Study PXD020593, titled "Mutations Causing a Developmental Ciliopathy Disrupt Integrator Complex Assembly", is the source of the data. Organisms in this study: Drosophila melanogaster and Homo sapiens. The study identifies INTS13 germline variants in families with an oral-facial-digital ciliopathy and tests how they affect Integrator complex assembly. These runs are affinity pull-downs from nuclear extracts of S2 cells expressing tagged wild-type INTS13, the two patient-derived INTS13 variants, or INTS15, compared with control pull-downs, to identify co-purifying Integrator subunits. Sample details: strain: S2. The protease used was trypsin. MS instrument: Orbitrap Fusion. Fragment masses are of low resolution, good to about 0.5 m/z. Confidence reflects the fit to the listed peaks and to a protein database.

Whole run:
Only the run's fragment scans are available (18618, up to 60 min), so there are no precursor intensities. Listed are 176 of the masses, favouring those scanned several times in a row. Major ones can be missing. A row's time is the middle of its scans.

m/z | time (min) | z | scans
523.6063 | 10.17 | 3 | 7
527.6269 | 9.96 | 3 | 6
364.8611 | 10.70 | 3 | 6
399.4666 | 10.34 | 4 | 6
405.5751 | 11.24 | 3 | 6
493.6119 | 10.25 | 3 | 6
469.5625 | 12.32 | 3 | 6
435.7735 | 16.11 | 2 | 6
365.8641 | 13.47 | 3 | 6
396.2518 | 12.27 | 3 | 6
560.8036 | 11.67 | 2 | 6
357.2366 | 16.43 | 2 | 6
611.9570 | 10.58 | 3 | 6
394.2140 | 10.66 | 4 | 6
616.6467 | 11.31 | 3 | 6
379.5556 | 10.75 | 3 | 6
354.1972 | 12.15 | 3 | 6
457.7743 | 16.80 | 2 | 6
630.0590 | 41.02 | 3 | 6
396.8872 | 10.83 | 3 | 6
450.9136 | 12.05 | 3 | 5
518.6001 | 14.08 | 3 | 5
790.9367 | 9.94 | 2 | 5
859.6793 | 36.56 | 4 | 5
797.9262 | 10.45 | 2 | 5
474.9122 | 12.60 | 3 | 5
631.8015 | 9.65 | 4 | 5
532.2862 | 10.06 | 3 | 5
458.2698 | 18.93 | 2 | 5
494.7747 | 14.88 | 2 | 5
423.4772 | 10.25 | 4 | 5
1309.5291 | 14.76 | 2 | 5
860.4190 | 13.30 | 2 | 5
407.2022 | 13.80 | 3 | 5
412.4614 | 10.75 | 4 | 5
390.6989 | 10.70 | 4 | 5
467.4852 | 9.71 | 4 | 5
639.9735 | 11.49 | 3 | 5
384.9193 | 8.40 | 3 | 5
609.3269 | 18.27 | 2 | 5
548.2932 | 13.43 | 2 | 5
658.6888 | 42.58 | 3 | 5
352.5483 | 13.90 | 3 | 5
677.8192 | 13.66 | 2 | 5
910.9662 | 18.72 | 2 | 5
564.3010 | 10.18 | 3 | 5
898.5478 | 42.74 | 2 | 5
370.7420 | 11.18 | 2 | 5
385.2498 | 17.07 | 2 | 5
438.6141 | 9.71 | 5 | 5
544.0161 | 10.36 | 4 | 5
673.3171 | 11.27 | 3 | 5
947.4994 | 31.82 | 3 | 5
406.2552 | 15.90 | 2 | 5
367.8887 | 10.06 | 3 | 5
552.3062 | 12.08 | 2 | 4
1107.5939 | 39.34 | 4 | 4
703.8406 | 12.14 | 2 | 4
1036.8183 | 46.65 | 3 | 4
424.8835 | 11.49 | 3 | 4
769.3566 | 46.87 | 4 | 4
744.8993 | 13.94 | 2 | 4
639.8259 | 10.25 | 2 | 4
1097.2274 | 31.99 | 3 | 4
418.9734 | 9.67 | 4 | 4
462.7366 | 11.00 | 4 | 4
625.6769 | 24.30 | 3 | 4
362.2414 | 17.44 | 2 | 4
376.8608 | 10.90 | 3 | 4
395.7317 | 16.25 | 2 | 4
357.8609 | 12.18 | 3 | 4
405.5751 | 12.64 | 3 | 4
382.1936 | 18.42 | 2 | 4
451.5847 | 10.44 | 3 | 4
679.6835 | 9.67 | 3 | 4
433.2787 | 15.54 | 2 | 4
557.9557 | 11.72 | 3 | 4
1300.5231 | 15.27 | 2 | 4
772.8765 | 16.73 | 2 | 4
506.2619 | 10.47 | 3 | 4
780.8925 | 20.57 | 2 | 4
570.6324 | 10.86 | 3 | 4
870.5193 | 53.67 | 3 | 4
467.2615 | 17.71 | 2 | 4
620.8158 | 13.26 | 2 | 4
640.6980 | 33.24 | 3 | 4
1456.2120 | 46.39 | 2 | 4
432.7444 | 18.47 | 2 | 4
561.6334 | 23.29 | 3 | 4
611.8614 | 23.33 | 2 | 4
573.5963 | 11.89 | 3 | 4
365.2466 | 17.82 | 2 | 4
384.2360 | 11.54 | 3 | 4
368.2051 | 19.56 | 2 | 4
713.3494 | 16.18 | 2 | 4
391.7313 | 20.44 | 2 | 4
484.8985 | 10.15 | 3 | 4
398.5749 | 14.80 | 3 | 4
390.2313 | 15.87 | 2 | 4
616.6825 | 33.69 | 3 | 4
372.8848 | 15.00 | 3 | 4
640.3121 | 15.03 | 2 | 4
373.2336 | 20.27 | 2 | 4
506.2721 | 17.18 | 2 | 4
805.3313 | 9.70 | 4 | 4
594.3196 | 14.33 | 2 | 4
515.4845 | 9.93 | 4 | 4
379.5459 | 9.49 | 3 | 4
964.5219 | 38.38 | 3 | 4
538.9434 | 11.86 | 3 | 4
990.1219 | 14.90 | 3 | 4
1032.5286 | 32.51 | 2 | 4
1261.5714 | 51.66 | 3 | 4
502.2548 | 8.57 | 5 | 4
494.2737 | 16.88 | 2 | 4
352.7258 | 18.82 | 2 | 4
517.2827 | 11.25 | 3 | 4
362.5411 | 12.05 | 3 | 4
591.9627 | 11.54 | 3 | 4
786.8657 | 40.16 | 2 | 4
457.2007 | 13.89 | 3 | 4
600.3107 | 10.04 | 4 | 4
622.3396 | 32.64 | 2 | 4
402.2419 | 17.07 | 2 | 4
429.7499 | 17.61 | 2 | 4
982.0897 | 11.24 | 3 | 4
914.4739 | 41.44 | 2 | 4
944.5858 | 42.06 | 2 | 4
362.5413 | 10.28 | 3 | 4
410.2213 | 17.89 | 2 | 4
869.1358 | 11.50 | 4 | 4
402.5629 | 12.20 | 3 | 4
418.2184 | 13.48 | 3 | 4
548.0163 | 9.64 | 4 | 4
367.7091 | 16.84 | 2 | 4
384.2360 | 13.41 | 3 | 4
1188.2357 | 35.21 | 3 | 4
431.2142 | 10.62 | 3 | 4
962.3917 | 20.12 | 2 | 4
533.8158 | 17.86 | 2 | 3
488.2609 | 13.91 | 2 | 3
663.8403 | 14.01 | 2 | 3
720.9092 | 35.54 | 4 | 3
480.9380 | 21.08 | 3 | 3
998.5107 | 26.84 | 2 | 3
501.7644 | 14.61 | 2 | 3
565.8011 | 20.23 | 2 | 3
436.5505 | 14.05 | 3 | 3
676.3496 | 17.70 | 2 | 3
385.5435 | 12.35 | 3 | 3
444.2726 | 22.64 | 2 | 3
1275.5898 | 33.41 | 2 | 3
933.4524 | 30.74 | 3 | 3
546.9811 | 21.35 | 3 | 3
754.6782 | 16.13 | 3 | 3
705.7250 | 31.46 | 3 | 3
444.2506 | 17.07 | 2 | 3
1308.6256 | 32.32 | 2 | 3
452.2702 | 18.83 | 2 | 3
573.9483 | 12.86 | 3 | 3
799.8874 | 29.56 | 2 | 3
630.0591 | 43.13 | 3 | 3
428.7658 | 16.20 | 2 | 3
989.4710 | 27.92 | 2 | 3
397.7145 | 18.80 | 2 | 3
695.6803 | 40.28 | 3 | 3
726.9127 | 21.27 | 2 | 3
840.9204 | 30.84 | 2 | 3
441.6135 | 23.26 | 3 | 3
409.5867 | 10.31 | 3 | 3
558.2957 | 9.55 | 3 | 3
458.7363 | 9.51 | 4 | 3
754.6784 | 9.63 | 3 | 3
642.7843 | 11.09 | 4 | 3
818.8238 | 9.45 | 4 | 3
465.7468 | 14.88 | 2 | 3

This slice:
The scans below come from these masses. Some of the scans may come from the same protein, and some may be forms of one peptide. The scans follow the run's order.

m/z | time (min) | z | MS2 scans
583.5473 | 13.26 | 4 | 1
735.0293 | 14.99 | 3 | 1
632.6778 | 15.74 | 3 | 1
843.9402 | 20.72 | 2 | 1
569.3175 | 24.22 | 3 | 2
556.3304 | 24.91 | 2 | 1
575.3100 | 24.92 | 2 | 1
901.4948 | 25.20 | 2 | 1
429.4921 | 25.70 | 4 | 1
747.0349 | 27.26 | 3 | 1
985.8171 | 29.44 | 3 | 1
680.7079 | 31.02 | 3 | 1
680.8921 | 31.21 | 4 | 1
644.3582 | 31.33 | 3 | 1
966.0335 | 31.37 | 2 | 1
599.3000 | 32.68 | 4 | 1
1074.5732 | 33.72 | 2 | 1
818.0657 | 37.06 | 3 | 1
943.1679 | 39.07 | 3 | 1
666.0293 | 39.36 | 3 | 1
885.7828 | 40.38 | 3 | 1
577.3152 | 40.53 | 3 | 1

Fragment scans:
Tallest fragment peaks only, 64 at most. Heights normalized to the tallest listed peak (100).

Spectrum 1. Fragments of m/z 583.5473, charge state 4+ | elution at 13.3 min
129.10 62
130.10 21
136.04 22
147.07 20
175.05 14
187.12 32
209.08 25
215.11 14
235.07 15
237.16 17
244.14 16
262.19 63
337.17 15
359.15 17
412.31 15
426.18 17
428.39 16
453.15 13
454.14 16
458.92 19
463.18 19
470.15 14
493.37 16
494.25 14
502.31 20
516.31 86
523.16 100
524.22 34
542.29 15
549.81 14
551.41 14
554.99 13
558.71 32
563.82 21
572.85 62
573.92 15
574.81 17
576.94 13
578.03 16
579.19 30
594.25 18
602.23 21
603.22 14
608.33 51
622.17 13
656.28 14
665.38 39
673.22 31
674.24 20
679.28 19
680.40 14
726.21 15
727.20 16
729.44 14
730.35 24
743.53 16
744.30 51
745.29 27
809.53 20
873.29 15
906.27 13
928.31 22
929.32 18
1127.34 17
Peaks accounted for: 129.10 -> y1-18, 147.07 -> y1, 337.17 -> y6^2, 359.15 -> b6^2, 470.15 -> y4-18, 516.31 -> b9^2, 558.71 -> y10^2, 563.82 -> b10-18^2, 572.85 -> b10^2, 579.19 -> parent-18^4, 594.25 -> y11^2, 602.23 -> y5, 608.33 -> b11^2, 665.38 -> b12^2, 673.22 -> y6, 727.20 -> y7-17, 744.30 -> y7, 745.29 -> y7 iso1, 873.29 -> y8
Rank 1: IDHTLHAENLANEEAANNVKK
Probability: 99%

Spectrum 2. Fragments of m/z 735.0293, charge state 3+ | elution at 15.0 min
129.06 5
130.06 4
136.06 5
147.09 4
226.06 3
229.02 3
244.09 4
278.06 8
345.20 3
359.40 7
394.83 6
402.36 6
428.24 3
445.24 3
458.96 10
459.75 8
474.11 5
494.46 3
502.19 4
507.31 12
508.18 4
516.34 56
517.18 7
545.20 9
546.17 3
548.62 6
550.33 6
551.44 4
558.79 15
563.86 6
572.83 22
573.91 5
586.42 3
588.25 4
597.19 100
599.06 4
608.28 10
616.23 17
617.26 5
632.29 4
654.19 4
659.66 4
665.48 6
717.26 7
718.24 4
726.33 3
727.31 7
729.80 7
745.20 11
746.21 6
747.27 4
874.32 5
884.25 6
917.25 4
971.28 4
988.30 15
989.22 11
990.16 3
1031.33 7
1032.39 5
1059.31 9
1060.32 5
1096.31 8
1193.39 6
Against scan 1, the neutral mass is about 128.09 Da lighter. Recurring here: scan 1's b9^2, b10^2, b11^2 and y1. Shifted by that mass: that scan's y5 to 474.11 (y4 here), y6 to 545.20 (y5 here), y7 to 616.23 (y6 here), y8 to 745.20 (y7 here).
Peaks accounted for: 147.09 -> y1, 458.96 -> b8^2, 474.11 -> y4, 507.31 -> b9-18^2, 516.34 -> b9^2, 545.20 -> y5, 546.17 -> y5 iso1, 572.83 -> b10^2, 608.28 -> b11^2, 616.23 -> y6, 617.26 -> y6 iso1, 717.26 -> b6, 718.24 -> b6 iso1, 727.31 -> y7-18, 729.80 -> b13^2, 745.20 -> y7, 746.21 -> y7 iso1, 874.32 -> y8, 917.25 -> b8, 971.28 -> y9-17, 988.30 -> y9, 989.22 -> y9 iso1, 1031.33 -> b9, 1032.39 -> b9 iso1, 1059.31 -> y10, 1060.32 -> y10 iso1
Rank 1: IDHTLHAENLANEEAANNVK
Probability: 99%

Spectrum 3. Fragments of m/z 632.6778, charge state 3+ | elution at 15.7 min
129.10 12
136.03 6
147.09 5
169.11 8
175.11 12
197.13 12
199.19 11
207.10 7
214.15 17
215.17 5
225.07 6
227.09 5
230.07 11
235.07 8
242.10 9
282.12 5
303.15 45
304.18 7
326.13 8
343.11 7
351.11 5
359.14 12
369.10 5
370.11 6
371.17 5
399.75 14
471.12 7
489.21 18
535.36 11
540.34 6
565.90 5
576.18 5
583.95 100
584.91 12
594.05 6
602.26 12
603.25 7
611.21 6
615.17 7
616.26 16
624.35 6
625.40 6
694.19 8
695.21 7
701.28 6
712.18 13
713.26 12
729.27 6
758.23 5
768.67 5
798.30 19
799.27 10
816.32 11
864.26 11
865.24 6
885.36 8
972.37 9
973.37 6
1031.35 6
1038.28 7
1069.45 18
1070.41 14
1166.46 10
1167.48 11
Peaks accounted for: 175.11 -> y1, 214.15 -> a2, 225.07 -> b2-17, 242.10 -> b2, 303.15 -> y2, 326.13 -> b3-17, 343.11 -> b3, 399.75 -> y7^2, 489.21 -> y4, 535.36 -> y10^2, 583.95 -> y11^2, 602.26 -> y5, 611.21 -> b6-18, 701.28 -> y6, 712.18 -> b7-18, 798.30 -> y7, 799.27 -> y7 iso1, 885.36 -> y8, 972.37 -> y9, 973.37 -> y9 iso1, 1069.45 -> y10, 1070.41 -> y10 iso1, 1166.46 -> y11
Rank 1: QLTQSATPPSSPVLADKR
Probability: 99%

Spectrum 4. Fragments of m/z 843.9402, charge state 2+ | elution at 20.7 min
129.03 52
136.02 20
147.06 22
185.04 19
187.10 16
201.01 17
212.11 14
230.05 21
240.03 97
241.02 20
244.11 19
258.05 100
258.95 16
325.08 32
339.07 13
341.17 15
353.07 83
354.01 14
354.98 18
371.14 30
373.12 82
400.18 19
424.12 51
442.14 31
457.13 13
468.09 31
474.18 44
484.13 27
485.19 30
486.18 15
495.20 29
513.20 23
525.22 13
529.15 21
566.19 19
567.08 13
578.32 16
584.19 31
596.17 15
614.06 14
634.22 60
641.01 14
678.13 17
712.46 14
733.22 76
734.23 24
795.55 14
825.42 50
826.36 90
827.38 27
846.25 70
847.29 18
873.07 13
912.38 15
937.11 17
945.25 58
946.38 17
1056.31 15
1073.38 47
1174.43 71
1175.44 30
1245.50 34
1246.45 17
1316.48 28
Peaks accounted for: 129.03 -> y1-18, 147.06 -> y1, 230.05 -> a2, 240.03 -> b2-18, 258.05 -> b2, 353.07 -> b3-18, 354.98 -> y3-18, 371.14 -> b3, 373.12 -> y3, 424.12 -> b4-18 or y7^2, 442.14 -> b4, 457.13 -> y4-17, 474.18 -> y4, 485.19 -> a5, 495.20 -> b5-18, 513.20 -> b5, 596.17 -> b6-18, 614.06 -> b6, 634.22 -> y5, 733.22 -> y6, 734.23 -> y6 iso1, 846.25 -> y7, 847.29 -> y7 iso1, 945.25 -> y8, 946.38 -> y8 iso1, 1073.38 -> y9, 1174.43 -> y10, 1175.44 -> y10 iso1, 1245.50 -> y11, 1246.45 -> y11 iso1, 1316.48 -> y12
Rank 1: EQIAATQVIVC(cam)TPEK
Probability: 99%

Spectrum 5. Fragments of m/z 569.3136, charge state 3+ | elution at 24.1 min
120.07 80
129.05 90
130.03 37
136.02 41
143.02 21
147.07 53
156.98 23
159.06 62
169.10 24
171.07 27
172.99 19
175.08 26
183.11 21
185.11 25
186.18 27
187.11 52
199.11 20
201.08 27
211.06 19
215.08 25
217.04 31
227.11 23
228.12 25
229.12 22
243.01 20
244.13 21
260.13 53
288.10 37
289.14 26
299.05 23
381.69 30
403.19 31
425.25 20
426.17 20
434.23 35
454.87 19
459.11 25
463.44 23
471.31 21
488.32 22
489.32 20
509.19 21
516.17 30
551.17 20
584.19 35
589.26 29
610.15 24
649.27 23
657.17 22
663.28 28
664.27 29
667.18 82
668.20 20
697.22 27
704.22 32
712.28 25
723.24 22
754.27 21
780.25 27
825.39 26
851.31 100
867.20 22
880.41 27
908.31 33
Peaks accounted for: 120.07 -> F immonium, 129.05 -> y1-18, 136.02 -> Y immonium, 143.02 -> a2, 147.07 -> y1, 171.07 -> b2, 454.87 -> b9-18^2, 471.31 -> b4, 509.19 -> y5, 584.19 -> b5, 610.15 -> y6, 649.27 -> y7-18, 667.18 -> y7, 668.20 -> y7 iso1, 697.22 -> b6, 754.27 -> b7, 780.25 -> y8 or b16^2, 825.39 -> b8
Rank 1: IGHYLLGATLGTGTFGK
Probability: 99%

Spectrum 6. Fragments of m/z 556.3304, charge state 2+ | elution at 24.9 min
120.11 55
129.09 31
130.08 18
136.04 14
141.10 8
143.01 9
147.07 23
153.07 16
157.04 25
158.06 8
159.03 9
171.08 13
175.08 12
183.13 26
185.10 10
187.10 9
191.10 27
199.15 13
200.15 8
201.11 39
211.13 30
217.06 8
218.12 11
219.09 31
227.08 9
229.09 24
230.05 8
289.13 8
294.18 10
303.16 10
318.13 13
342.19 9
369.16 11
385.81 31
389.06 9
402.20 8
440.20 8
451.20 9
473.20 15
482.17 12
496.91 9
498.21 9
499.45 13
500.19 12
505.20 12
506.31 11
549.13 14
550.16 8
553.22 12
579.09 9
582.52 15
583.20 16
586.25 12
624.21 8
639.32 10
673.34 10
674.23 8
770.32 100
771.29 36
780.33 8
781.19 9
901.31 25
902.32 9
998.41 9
Peaks accounted for: 129.09 -> y1-18, 147.07 -> y1, 183.13 -> a2, 201.11 -> y2-17, 211.13 -> b2, 218.12 -> y2, 289.13 -> y3, 342.19 -> b3, 385.81 -> y8^2, 402.20 -> y4, 451.20 -> y9^2, 498.21 -> y5-17 or a5, 586.25 -> y6, 673.34 -> y7, 770.32 -> y8, 771.29 -> y8 iso1, 901.31 -> y9, 902.32 -> y9 iso1, 998.41 -> y10
Rank 1: LPMPSAILAAK
Probability: 99%

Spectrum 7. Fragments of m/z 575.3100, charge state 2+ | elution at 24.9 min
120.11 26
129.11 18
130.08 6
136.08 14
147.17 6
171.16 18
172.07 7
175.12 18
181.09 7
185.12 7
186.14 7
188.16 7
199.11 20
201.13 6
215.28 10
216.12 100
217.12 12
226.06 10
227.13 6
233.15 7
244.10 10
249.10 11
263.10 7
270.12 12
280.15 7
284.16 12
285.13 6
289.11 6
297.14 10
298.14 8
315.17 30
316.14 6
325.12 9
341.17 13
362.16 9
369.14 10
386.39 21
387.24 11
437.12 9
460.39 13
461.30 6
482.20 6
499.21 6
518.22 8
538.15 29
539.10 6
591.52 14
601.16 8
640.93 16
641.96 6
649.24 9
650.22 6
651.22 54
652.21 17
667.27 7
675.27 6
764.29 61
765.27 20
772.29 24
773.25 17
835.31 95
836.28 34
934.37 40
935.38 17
Peaks accounted for: 175.12 -> y1, 188.16 -> a2, 199.11 -> b2-17, 216.12 -> b2, 289.11 -> y2-17, 297.14 -> b3-18, 315.17 -> b3, 369.14 -> b4-17, 437.12 -> y3, 482.20 -> b5-17, 499.21 -> b5, 538.15 -> y4, 539.10 -> y4 iso1, 651.22 -> y5, 652.21 -> y5 iso1, 764.29 -> y6, 765.27 -> y6 iso1, 835.31 -> y7, 836.28 -> y7 iso1, 934.37 -> y8, 935.38 -> y8 iso1
Rank 1: TNVALLTMMR
Probability: 99%

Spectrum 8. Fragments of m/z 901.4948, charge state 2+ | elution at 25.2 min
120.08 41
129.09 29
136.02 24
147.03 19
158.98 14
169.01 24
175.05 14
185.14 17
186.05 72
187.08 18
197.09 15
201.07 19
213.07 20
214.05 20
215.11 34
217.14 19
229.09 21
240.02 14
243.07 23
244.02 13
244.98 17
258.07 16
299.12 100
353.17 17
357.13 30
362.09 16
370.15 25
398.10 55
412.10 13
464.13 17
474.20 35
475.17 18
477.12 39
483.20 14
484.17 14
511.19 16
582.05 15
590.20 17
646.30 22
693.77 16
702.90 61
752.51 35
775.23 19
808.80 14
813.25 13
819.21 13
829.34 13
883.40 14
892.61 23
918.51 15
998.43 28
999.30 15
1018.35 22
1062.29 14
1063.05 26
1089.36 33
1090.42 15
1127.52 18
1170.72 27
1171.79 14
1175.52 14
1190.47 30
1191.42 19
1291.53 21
Peaks accounted for: 158.98 -> W immonium, 169.01 -> b2-17, 175.05 -> y1, 186.05 -> b2, 244.98 -> y2-17, 299.12 -> b3, 357.13 -> y3-18, 370.15 -> a4, 398.10 -> b4, 474.20 -> y4, 483.20 -> a5, 511.19 -> b5, 646.30 -> y11^2, 702.90 -> y12^2, 752.51 -> y13^2, 775.23 -> y6, 808.80 -> y14^2, 892.61 -> parent-18^2, 1018.35 -> y8, 1089.36 -> y9, 1090.42 -> y9 iso1, 1190.47 -> y10, 1191.42 -> y10 iso1, 1291.53 -> y11
Rank 1: GQLVITTADKWDVLSR
Probability: 99%

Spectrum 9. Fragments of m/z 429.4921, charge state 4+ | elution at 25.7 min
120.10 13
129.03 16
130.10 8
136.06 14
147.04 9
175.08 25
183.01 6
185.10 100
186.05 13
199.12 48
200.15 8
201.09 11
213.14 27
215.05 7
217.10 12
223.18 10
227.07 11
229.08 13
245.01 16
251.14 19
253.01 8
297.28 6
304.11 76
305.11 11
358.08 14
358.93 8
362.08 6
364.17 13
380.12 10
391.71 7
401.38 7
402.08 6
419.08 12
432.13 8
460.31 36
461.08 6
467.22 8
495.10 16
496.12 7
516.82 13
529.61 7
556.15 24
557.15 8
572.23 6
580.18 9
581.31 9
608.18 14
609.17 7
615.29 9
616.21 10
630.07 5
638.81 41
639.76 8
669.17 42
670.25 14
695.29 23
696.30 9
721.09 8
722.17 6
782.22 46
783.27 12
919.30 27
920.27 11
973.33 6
Peaks accounted for: 175.08 -> y1, 185.10 -> a2, 213.14 -> b2, 304.11 -> y2, 391.71 -> y6^2, 402.08 -> y3-17, 419.08 -> y3, 460.31 -> y7^2, 467.22 -> b8^2, 516.82 -> y8^2, 556.15 -> y4, 557.15 -> y4 iso1, 580.18 -> b10^2, 581.31 -> y9^2, 638.81 -> y10^2, 669.17 -> y5, 670.25 -> y5 iso1, 695.29 -> y11^2, 782.22 -> y6, 783.27 -> y6 iso1, 919.30 -> y7, 920.27 -> y7 iso1
Rank 1: LVIIDEIHLLHDER
Probability: 99%

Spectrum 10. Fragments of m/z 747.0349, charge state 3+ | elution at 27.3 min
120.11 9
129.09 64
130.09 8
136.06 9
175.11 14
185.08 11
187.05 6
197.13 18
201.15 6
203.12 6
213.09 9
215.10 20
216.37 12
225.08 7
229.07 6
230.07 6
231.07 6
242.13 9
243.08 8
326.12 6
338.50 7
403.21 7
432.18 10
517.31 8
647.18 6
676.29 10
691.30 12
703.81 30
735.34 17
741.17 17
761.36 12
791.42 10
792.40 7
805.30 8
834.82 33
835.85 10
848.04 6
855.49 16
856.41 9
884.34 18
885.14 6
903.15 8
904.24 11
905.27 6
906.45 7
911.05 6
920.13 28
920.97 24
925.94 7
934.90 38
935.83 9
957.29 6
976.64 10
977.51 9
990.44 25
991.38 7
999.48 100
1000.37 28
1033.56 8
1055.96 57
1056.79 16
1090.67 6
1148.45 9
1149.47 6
Peaks accounted for: 120.11 -> F immonium, 175.11 -> y1, 225.08 -> b2-17, 242.13 -> b2, 432.18 -> y3, 517.31 -> y8^2, 647.18 -> y10^2, 676.29 -> y5, 703.81 -> y11^2, 741.17 -> parent-18^3, 761.36 -> y12^2, 791.42 -> y6, 834.82 -> y13^2, 884.34 -> y14^2, 904.24 -> b15^2, 925.94 -> y15-18^2, 934.90 -> y15^2, 990.44 -> y16-18^2, 999.48 -> y16^2, 1033.56 -> y8, 1055.96 -> y17^2
Rank 1: KIETVFDIMELEDEDRTR
Probability: 99%

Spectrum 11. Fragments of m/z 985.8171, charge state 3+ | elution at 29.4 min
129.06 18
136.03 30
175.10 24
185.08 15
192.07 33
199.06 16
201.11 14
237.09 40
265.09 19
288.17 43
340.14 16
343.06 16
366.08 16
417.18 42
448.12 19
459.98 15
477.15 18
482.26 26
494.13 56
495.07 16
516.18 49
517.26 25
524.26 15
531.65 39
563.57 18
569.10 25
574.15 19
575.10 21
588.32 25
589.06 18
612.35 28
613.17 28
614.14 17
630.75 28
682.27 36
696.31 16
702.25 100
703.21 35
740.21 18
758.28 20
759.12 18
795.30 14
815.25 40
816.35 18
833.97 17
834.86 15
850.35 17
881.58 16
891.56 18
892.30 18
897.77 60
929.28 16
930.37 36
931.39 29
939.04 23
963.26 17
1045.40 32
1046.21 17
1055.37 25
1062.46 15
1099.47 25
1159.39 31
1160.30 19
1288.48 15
Peaks accounted for: 136.03 -> Y immonium, 175.10 -> y1, 237.09 -> a2, 265.09 -> b2, 288.17 -> y2, 417.18 -> y3, 516.18 -> y4 or b5, 613.17 -> b6-17, 702.25 -> y5, 703.21 -> y5 iso1, 740.21 -> b7-18, 758.28 -> b7, 815.25 -> y6 or y13^2, 897.77 -> y23^3, 929.28 -> y15^2, 930.37 -> y7, 1045.40 -> y8, 1046.21 -> y8 iso1, 1099.47 -> y18^2, 1159.39 -> y9, 1160.30 -> y9 iso1, 1288.48 -> y10
Rank 1: YTPGPNQPDKEVLLDENDDLWVELR
Probability: 99%

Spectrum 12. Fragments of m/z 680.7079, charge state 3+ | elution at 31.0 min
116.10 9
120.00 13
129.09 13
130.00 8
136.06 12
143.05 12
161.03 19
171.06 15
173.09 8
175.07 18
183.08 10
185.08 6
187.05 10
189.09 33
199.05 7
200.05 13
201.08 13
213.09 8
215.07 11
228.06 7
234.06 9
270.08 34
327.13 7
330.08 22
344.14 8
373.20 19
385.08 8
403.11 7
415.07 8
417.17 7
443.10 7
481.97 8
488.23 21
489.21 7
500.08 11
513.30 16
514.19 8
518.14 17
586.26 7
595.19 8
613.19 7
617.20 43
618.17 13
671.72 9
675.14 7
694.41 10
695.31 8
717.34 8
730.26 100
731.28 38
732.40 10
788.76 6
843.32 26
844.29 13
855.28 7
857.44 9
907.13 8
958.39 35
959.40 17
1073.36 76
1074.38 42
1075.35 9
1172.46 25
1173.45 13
Peaks accounted for: 175.07 -> y1, 200.05 -> a2, 228.06 -> b2, 327.13 -> b3, 513.30 -> y4, 694.41 -> y11^2, 857.44 -> y14^2, 907.13 -> y15^2
Rank 1: QVVNLVC(cam)QMLQVDPLKR
Probability: 90%

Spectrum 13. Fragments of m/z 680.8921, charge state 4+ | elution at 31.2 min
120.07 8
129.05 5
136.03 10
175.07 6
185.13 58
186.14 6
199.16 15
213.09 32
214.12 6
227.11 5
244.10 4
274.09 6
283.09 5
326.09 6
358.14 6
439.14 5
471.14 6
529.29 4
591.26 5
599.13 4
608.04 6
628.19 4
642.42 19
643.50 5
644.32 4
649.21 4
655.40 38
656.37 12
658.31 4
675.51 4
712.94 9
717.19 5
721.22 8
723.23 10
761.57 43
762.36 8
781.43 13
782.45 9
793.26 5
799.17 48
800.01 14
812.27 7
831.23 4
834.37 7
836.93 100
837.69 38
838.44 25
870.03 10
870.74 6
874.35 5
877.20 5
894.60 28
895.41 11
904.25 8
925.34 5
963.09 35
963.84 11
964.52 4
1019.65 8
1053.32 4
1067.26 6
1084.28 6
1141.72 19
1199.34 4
Compared with scan 9, the neutral mass is about 1005.60 Da heavier. Recurring here: scan 9's b2 and y1. Shifted by that mass, divided by the ion's charge: scan 9's y6^2 to 894.60 (y16^2 here), y7^2 to 963.09 (y17^2 here), y8^2 to 1019.65 (y18^2 here), y9^2 to 1084.28 (y19^2 here).
Peaks accounted for: 175.07 -> y1, 185.13 -> a2, 213.09 -> b2, 326.09 -> b3, 439.14 -> b4, 529.29 -> y5, 642.42 -> y17^3, 655.40 -> y12^2, 658.31 -> y6, 712.94 -> y13^2, 723.23 -> y19^3, 761.57 -> y20^3, 781.43 -> y14^2, 799.17 -> y21^3, 836.93 -> y22^3, 870.03 -> y23^3, 894.60 -> y16^2, 963.09 -> y17^2, 1019.65 -> y18^2, 1084.28 -> y19^2, 1141.72 -> y20^2 or b10-18
Rank 1: LVIIDEIHLLHDERGPVLEALVAR
Probability: 99%

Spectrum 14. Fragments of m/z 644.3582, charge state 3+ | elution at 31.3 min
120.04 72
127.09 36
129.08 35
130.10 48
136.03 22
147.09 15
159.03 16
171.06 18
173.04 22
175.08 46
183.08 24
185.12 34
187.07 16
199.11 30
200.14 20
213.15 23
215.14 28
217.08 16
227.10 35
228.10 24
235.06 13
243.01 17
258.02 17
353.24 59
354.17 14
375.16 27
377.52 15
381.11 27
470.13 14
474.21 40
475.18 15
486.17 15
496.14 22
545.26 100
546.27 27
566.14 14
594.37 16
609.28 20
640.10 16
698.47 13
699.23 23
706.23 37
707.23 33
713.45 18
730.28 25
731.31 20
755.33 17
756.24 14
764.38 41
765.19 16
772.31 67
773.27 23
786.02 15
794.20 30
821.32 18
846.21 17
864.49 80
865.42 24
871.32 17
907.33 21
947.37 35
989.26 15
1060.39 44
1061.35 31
Peaks accounted for: 120.04 -> F immonium, 175.08 -> y1, 185.12 -> a2, 213.15 -> b2, 375.16 -> y3, 470.13 -> b4, 474.21 -> y4, 475.18 -> y4 iso1, 486.17 -> b9-18^2, 545.26 -> y5, 546.27 -> y5 iso1, 730.28 -> b6, 755.33 -> y7-17, 772.31 -> y7, 773.27 -> y7 iso1, 871.32 -> y8, 989.26 -> b9, 1060.39 -> b10, 1061.35 -> b10 iso1
Rank 1: LVEQLFDSGAVQVAVISR
Probability: 99%

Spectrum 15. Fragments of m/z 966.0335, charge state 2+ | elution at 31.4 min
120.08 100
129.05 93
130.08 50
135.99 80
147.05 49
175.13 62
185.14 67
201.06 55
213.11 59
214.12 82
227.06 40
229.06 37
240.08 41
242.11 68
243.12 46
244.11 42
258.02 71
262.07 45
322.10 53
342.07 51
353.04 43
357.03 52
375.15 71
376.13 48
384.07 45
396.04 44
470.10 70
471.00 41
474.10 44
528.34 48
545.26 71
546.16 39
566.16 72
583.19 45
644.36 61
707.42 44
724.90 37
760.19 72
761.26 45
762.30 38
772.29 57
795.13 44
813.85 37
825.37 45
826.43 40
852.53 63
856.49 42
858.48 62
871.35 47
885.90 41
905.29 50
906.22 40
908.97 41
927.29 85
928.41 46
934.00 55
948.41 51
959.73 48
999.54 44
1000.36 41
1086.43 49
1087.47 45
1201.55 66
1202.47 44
Same neutral mass as scan 14, at another charge and at about the same time. Shared peaks include scan 14's b2, b4, y1, y3, y4, y5, y7 and y8.
Peaks accounted for: 120.08 -> F immonium, 175.13 -> y1, 185.14 -> a2, 213.11 -> b2, 262.07 -> y2, 342.07 -> b3, 375.15 -> y3, 470.10 -> b4, 474.10 -> y4, 545.26 -> y5, 583.19 -> b5, 644.36 -> y6, 772.29 -> y7, 871.35 -> y8, 999.54 -> y10, 1086.43 -> y11, 1201.55 -> y12, 1202.47 -> y12 iso1
Rank 1: LVEQLFDSGAVQVAVISR
Probability: 99%

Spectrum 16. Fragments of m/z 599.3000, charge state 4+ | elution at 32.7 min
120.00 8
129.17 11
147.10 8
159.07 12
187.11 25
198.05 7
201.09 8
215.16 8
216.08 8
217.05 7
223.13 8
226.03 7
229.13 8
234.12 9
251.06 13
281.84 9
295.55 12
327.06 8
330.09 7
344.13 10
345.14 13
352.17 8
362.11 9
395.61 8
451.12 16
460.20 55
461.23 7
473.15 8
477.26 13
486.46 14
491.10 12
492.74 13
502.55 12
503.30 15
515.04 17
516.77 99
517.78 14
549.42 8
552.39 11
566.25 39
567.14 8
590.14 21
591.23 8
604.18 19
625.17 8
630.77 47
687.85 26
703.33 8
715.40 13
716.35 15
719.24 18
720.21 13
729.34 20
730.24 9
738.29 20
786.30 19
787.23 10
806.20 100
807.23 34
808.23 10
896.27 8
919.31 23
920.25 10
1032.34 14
Peaks accounted for: 147.10 -> y1, 223.13 -> a2, 234.12 -> y2, 251.06 -> b2, 295.55 -> b5^2, 352.17 -> b6^2, 362.11 -> y3, 395.61 -> b7^2, 460.20 -> b8^2 or y8^2, 473.15 -> y4-18, 491.10 -> y4, 516.77 -> b9^2, 566.25 -> b10^2, 590.14 -> b5, 591.23 -> b5 iso1, 604.18 -> y5, 630.77 -> b11^2, 687.85 -> b12^2, 703.33 -> b6, 719.24 -> y6, 729.34 -> b13-18^2 or y13-18^2, 738.29 -> y13^2 or b13^2, 806.20 -> y7, 807.23 -> y7 iso1, 896.27 -> b16^2, 919.31 -> y8 or b8, 1032.34 -> b9
Rank 1: HLSDHLSELVENTLSDLEQSK
Probability: 99%

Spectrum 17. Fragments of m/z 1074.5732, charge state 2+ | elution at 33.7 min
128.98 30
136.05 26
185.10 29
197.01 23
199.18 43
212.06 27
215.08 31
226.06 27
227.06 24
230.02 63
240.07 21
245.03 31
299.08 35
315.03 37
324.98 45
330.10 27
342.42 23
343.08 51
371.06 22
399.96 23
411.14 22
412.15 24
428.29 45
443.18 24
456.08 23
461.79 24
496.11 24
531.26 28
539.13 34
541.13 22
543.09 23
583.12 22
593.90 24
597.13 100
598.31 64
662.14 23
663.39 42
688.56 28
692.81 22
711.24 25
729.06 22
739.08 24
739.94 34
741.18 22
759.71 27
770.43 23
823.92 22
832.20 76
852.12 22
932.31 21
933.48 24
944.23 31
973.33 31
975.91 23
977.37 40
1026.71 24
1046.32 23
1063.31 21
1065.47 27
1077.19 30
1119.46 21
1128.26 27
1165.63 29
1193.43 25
Peaks accounted for: 128.98 -> b2, 136.05 -> Y immonium, 212.06 -> b3-18, 226.06 -> y2-18, 230.02 -> b3, 324.98 -> b4-18, 343.08 -> b4, 399.96 -> y3, 456.08 -> b5, 543.09 -> b6, 662.14 -> y5, 711.24 -> b8-18, 729.06 -> b8, 739.08 -> y13^2, 832.20 -> y7, 1046.32 -> y19^2, 1065.47 -> parent-18^2
Rank 1: GATLLSEGIDEMVGIVYRPK
Probability: 99%

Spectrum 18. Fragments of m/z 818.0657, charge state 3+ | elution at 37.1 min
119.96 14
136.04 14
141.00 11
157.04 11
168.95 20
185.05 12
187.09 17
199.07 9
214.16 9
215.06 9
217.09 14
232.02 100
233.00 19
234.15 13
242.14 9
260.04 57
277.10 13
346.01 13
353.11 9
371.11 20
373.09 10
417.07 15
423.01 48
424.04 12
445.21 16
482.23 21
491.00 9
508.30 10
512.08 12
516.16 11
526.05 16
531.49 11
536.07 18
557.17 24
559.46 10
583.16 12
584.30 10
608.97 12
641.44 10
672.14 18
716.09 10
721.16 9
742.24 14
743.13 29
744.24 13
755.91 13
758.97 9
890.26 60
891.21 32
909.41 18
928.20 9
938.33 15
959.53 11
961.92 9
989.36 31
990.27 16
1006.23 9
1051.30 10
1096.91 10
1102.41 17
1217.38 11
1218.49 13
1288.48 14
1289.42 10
Peaks accounted for: 119.96 -> F immonium, 136.04 -> Y immonium, 232.02 -> a2, 260.04 -> b2, 371.11 -> y3, 423.01 -> b3, 424.04 -> b3 iso1, 536.07 -> b4, 557.17 -> y4, 583.16 -> b10^2, 672.14 -> y5, 743.13 -> y6, 744.24 -> y6 iso1, 890.26 -> y7, 891.21 -> y7 iso1, 909.41 -> y16^2, 989.36 -> y8, 990.27 -> y8 iso1, 1051.30 -> b9, 1096.91 -> y19^2, 1102.41 -> y9, 1217.38 -> y10, 1288.48 -> y11, 1289.42 -> y11 iso1
Rank 1: C(cam)VYLVSEEALADLVFADWHSK
Probability: 99%

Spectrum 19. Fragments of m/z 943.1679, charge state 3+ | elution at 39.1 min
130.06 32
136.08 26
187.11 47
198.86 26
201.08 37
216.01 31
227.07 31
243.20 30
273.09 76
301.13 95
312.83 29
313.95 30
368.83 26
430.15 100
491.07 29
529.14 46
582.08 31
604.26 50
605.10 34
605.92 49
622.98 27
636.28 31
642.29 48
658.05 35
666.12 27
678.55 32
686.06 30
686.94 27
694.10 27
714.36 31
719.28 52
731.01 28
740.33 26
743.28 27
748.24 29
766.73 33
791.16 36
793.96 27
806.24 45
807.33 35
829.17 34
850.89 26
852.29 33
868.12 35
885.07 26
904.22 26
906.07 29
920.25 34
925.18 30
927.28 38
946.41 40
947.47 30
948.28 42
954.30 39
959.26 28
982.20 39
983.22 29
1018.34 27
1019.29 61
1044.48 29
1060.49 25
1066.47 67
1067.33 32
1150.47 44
Peaks accounted for: 273.09 -> a2, 301.13 -> b2, 430.15 -> b3, 491.07 -> y5, 529.14 -> b4, 604.26 -> y6, 642.29 -> b5, 719.28 -> y7, 806.24 -> y8, 850.89 -> y16-18^2, 1044.48 -> y20^2, 1066.47 -> y10, 1067.33 -> y10 iso1, 1150.47 -> y22^2
Rank 1: NWEVLVGSSHILSPEIFLSDLGSLSK
Probability: 90%

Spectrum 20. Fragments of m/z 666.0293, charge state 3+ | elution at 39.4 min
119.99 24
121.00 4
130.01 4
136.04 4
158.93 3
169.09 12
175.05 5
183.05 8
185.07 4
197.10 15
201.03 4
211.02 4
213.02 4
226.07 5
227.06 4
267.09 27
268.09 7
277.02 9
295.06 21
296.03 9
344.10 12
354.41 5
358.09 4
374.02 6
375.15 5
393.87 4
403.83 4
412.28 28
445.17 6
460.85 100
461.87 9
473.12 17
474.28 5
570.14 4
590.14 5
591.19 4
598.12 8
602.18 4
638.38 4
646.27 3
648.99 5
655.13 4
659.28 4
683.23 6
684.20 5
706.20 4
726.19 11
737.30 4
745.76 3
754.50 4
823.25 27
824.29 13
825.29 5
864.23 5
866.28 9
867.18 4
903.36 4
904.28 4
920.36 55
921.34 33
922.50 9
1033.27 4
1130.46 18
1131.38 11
Peaks accounted for: 119.99 -> F immonium, 136.04 -> Y immonium, 175.05 -> y1, 267.09 -> a2, 277.02 -> b2-18, 295.06 -> b2, 412.28 -> y6^2, 460.85 -> y7^2, 473.12 -> b4-18 or b8-18^2, 590.14 -> b5, 598.12 -> y4, 726.19 -> y5, 737.30 -> b6, 823.25 -> y6, 824.29 -> y6 iso1, 866.28 -> b7, 867.18 -> b7 iso1, 903.36 -> y7-17, 920.36 -> y7, 921.34 -> y7 iso1, 1130.46 -> y9, 1131.38 -> y9 iso1
Rank 1: FFVPVFEPLPPQYFLR
Probability: 95%

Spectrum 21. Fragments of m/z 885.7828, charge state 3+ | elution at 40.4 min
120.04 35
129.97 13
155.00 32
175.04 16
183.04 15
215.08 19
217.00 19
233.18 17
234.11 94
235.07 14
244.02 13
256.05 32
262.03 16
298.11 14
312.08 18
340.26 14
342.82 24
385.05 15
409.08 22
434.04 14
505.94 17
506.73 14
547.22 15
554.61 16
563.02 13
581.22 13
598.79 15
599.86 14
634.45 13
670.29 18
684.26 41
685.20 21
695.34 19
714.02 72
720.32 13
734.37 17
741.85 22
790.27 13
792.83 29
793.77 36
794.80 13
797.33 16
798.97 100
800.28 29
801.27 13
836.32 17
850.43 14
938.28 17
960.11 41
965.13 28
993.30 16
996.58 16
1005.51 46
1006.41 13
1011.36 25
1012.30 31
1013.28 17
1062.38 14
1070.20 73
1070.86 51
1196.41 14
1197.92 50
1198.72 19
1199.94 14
Peaks accounted for: 120.04 -> F immonium, 175.04 -> y1, 234.11 -> a2, 244.02 -> b2-18, 262.03 -> b2, 342.82 -> y5^2, 434.04 -> y3, 547.22 -> y4, 598.79 -> y10^2, 634.45 -> y11^2, 670.29 -> y12^2, 684.26 -> y5, 685.20 -> y5 iso1, 695.34 -> b13^2, 714.02 -> y19^3, 720.32 -> y13^2, 793.77 -> y14^2, 797.33 -> y6, 798.97 -> y22^3, 850.43 -> y15^2, 965.13 -> y17^2, 1070.20 -> y19^2, 1196.41 -> y10, 1197.92 -> y22^2
Rank 1: NFPGTPLDNIFTAAGNDLIHLMQR
Probability: 99%

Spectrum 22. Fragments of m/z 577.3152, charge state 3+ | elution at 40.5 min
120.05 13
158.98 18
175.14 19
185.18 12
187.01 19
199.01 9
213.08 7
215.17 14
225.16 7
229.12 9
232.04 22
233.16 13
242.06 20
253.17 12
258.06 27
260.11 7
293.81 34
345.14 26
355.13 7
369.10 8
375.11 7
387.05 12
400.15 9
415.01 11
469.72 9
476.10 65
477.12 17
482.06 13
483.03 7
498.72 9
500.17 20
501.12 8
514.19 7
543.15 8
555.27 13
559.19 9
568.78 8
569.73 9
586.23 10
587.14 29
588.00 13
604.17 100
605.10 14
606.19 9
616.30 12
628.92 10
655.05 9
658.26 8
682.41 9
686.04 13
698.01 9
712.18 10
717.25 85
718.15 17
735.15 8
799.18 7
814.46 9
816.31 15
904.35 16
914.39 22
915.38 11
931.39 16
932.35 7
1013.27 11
Peaks accounted for: 158.98 -> W immonium, 175.14 -> y1, 232.04 -> y2, 258.06 -> a2, 345.14 -> y3, 387.05 -> a3, 415.01 -> b3, 476.10 -> y4, 477.12 -> y4 iso1, 500.17 -> a4, 586.23 -> y5-18, 604.17 -> y5, 605.10 -> y5 iso1, 717.25 -> y6, 718.15 -> y6 iso1, 799.18 -> b7, 816.31 -> y7, 914.39 -> b8 or y8-17, 931.39 -> y8, 932.35 -> y8 iso1
Rank 1: WVELSALDVLQMLGR
Probability: 99%

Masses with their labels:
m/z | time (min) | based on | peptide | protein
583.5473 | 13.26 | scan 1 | IDHTLHAENLANEEAANNVKK | Brr2
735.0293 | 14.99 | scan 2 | IDHTLHAENLANEEAANNVK | Brr2
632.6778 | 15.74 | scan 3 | QLTQSATPPSSPVLADKR | Scm
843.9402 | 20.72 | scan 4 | EQIAATQVIVC(cam)TPEK | Brr2
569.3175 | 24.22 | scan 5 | IGHYLLGATLGTGTFGK | AMPKalpha
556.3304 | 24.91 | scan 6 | LPMPSAILAAK | Cdk7
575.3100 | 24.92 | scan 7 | TNVALLTMMR | Brr2
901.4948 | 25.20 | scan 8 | GQLVITTADKWDVLSR | Brr2
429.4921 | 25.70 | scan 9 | LVIIDEIHLLHDER | Brr2
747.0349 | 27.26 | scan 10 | KIETVFDIMELEDEDRTR | Brr2
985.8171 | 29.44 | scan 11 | YTPGPNQPDKEVLLDENDDLWVELR | Rop
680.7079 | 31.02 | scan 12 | QVVNLVC(cam)QMLQVDPLKR | AMPKalpha
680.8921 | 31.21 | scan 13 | LVIIDEIHLLHDERGPVLEALVAR | Brr2
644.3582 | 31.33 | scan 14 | LVEQLFDSGAVQVAVISR | Brr2
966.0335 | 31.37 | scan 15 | LVEQLFDSGAVQVAVISR | Brr2
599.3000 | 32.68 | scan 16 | HLSDHLSELVENTLSDLEQSK | Brr2
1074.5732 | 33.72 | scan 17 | GATLLSEGIDEMVGIVYRPK | Brr2
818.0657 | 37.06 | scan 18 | C(cam)VYLVSEEALADLVFADWHSK | Brr2
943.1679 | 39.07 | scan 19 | NWEVLVGSSHILSPEIFLSDLGSLSK | Rop
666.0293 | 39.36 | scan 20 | FFVPVFEPLPPQYFLR | Brr2 (or a close relative)
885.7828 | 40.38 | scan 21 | NFPGTPLDNIFTAAGNDLIHLMQR | Cdk7
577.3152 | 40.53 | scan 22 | WVELSALDVLQMLGR | Brr2

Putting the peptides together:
- Scans 1, 2, 4, 7, 8, 9, 10, 13, 14, 15, 16, 17, 18, 20 and 22: 14 peptides of U5 small nuclear ribonucleoprotein 200 kDa helicase (Brr2, Q9VUV9). These scans cover residues 86-105, 239-259, 510-519, 578-592, 611-634, 841-855, 1254-1269, 1376-1396, 1421-1436, 1630-1647, 1779-1799 and 1982-1999 of its 2142 residues. 1 of the peptides could also come from a close relative.
- Scans 5 and 12: 2 peptides of non-specific serine/threonine protein kinase (AMPKalpha, Q5U118). These scans cover residues 25-41 and 252-268 of its 582 residues.
- Scans 6 and 21: 2 peptides of Cyclin-dependent kinase 7 (Cdk7, Q24216). These scans cover residues 251-274 and 307-317 of its 353 residues.
- Scans 11 and 19: 2 peptides of Protein ROP (Rop, Q07327). These scans cover residues 277-301 and 570-595 of its 597 residues.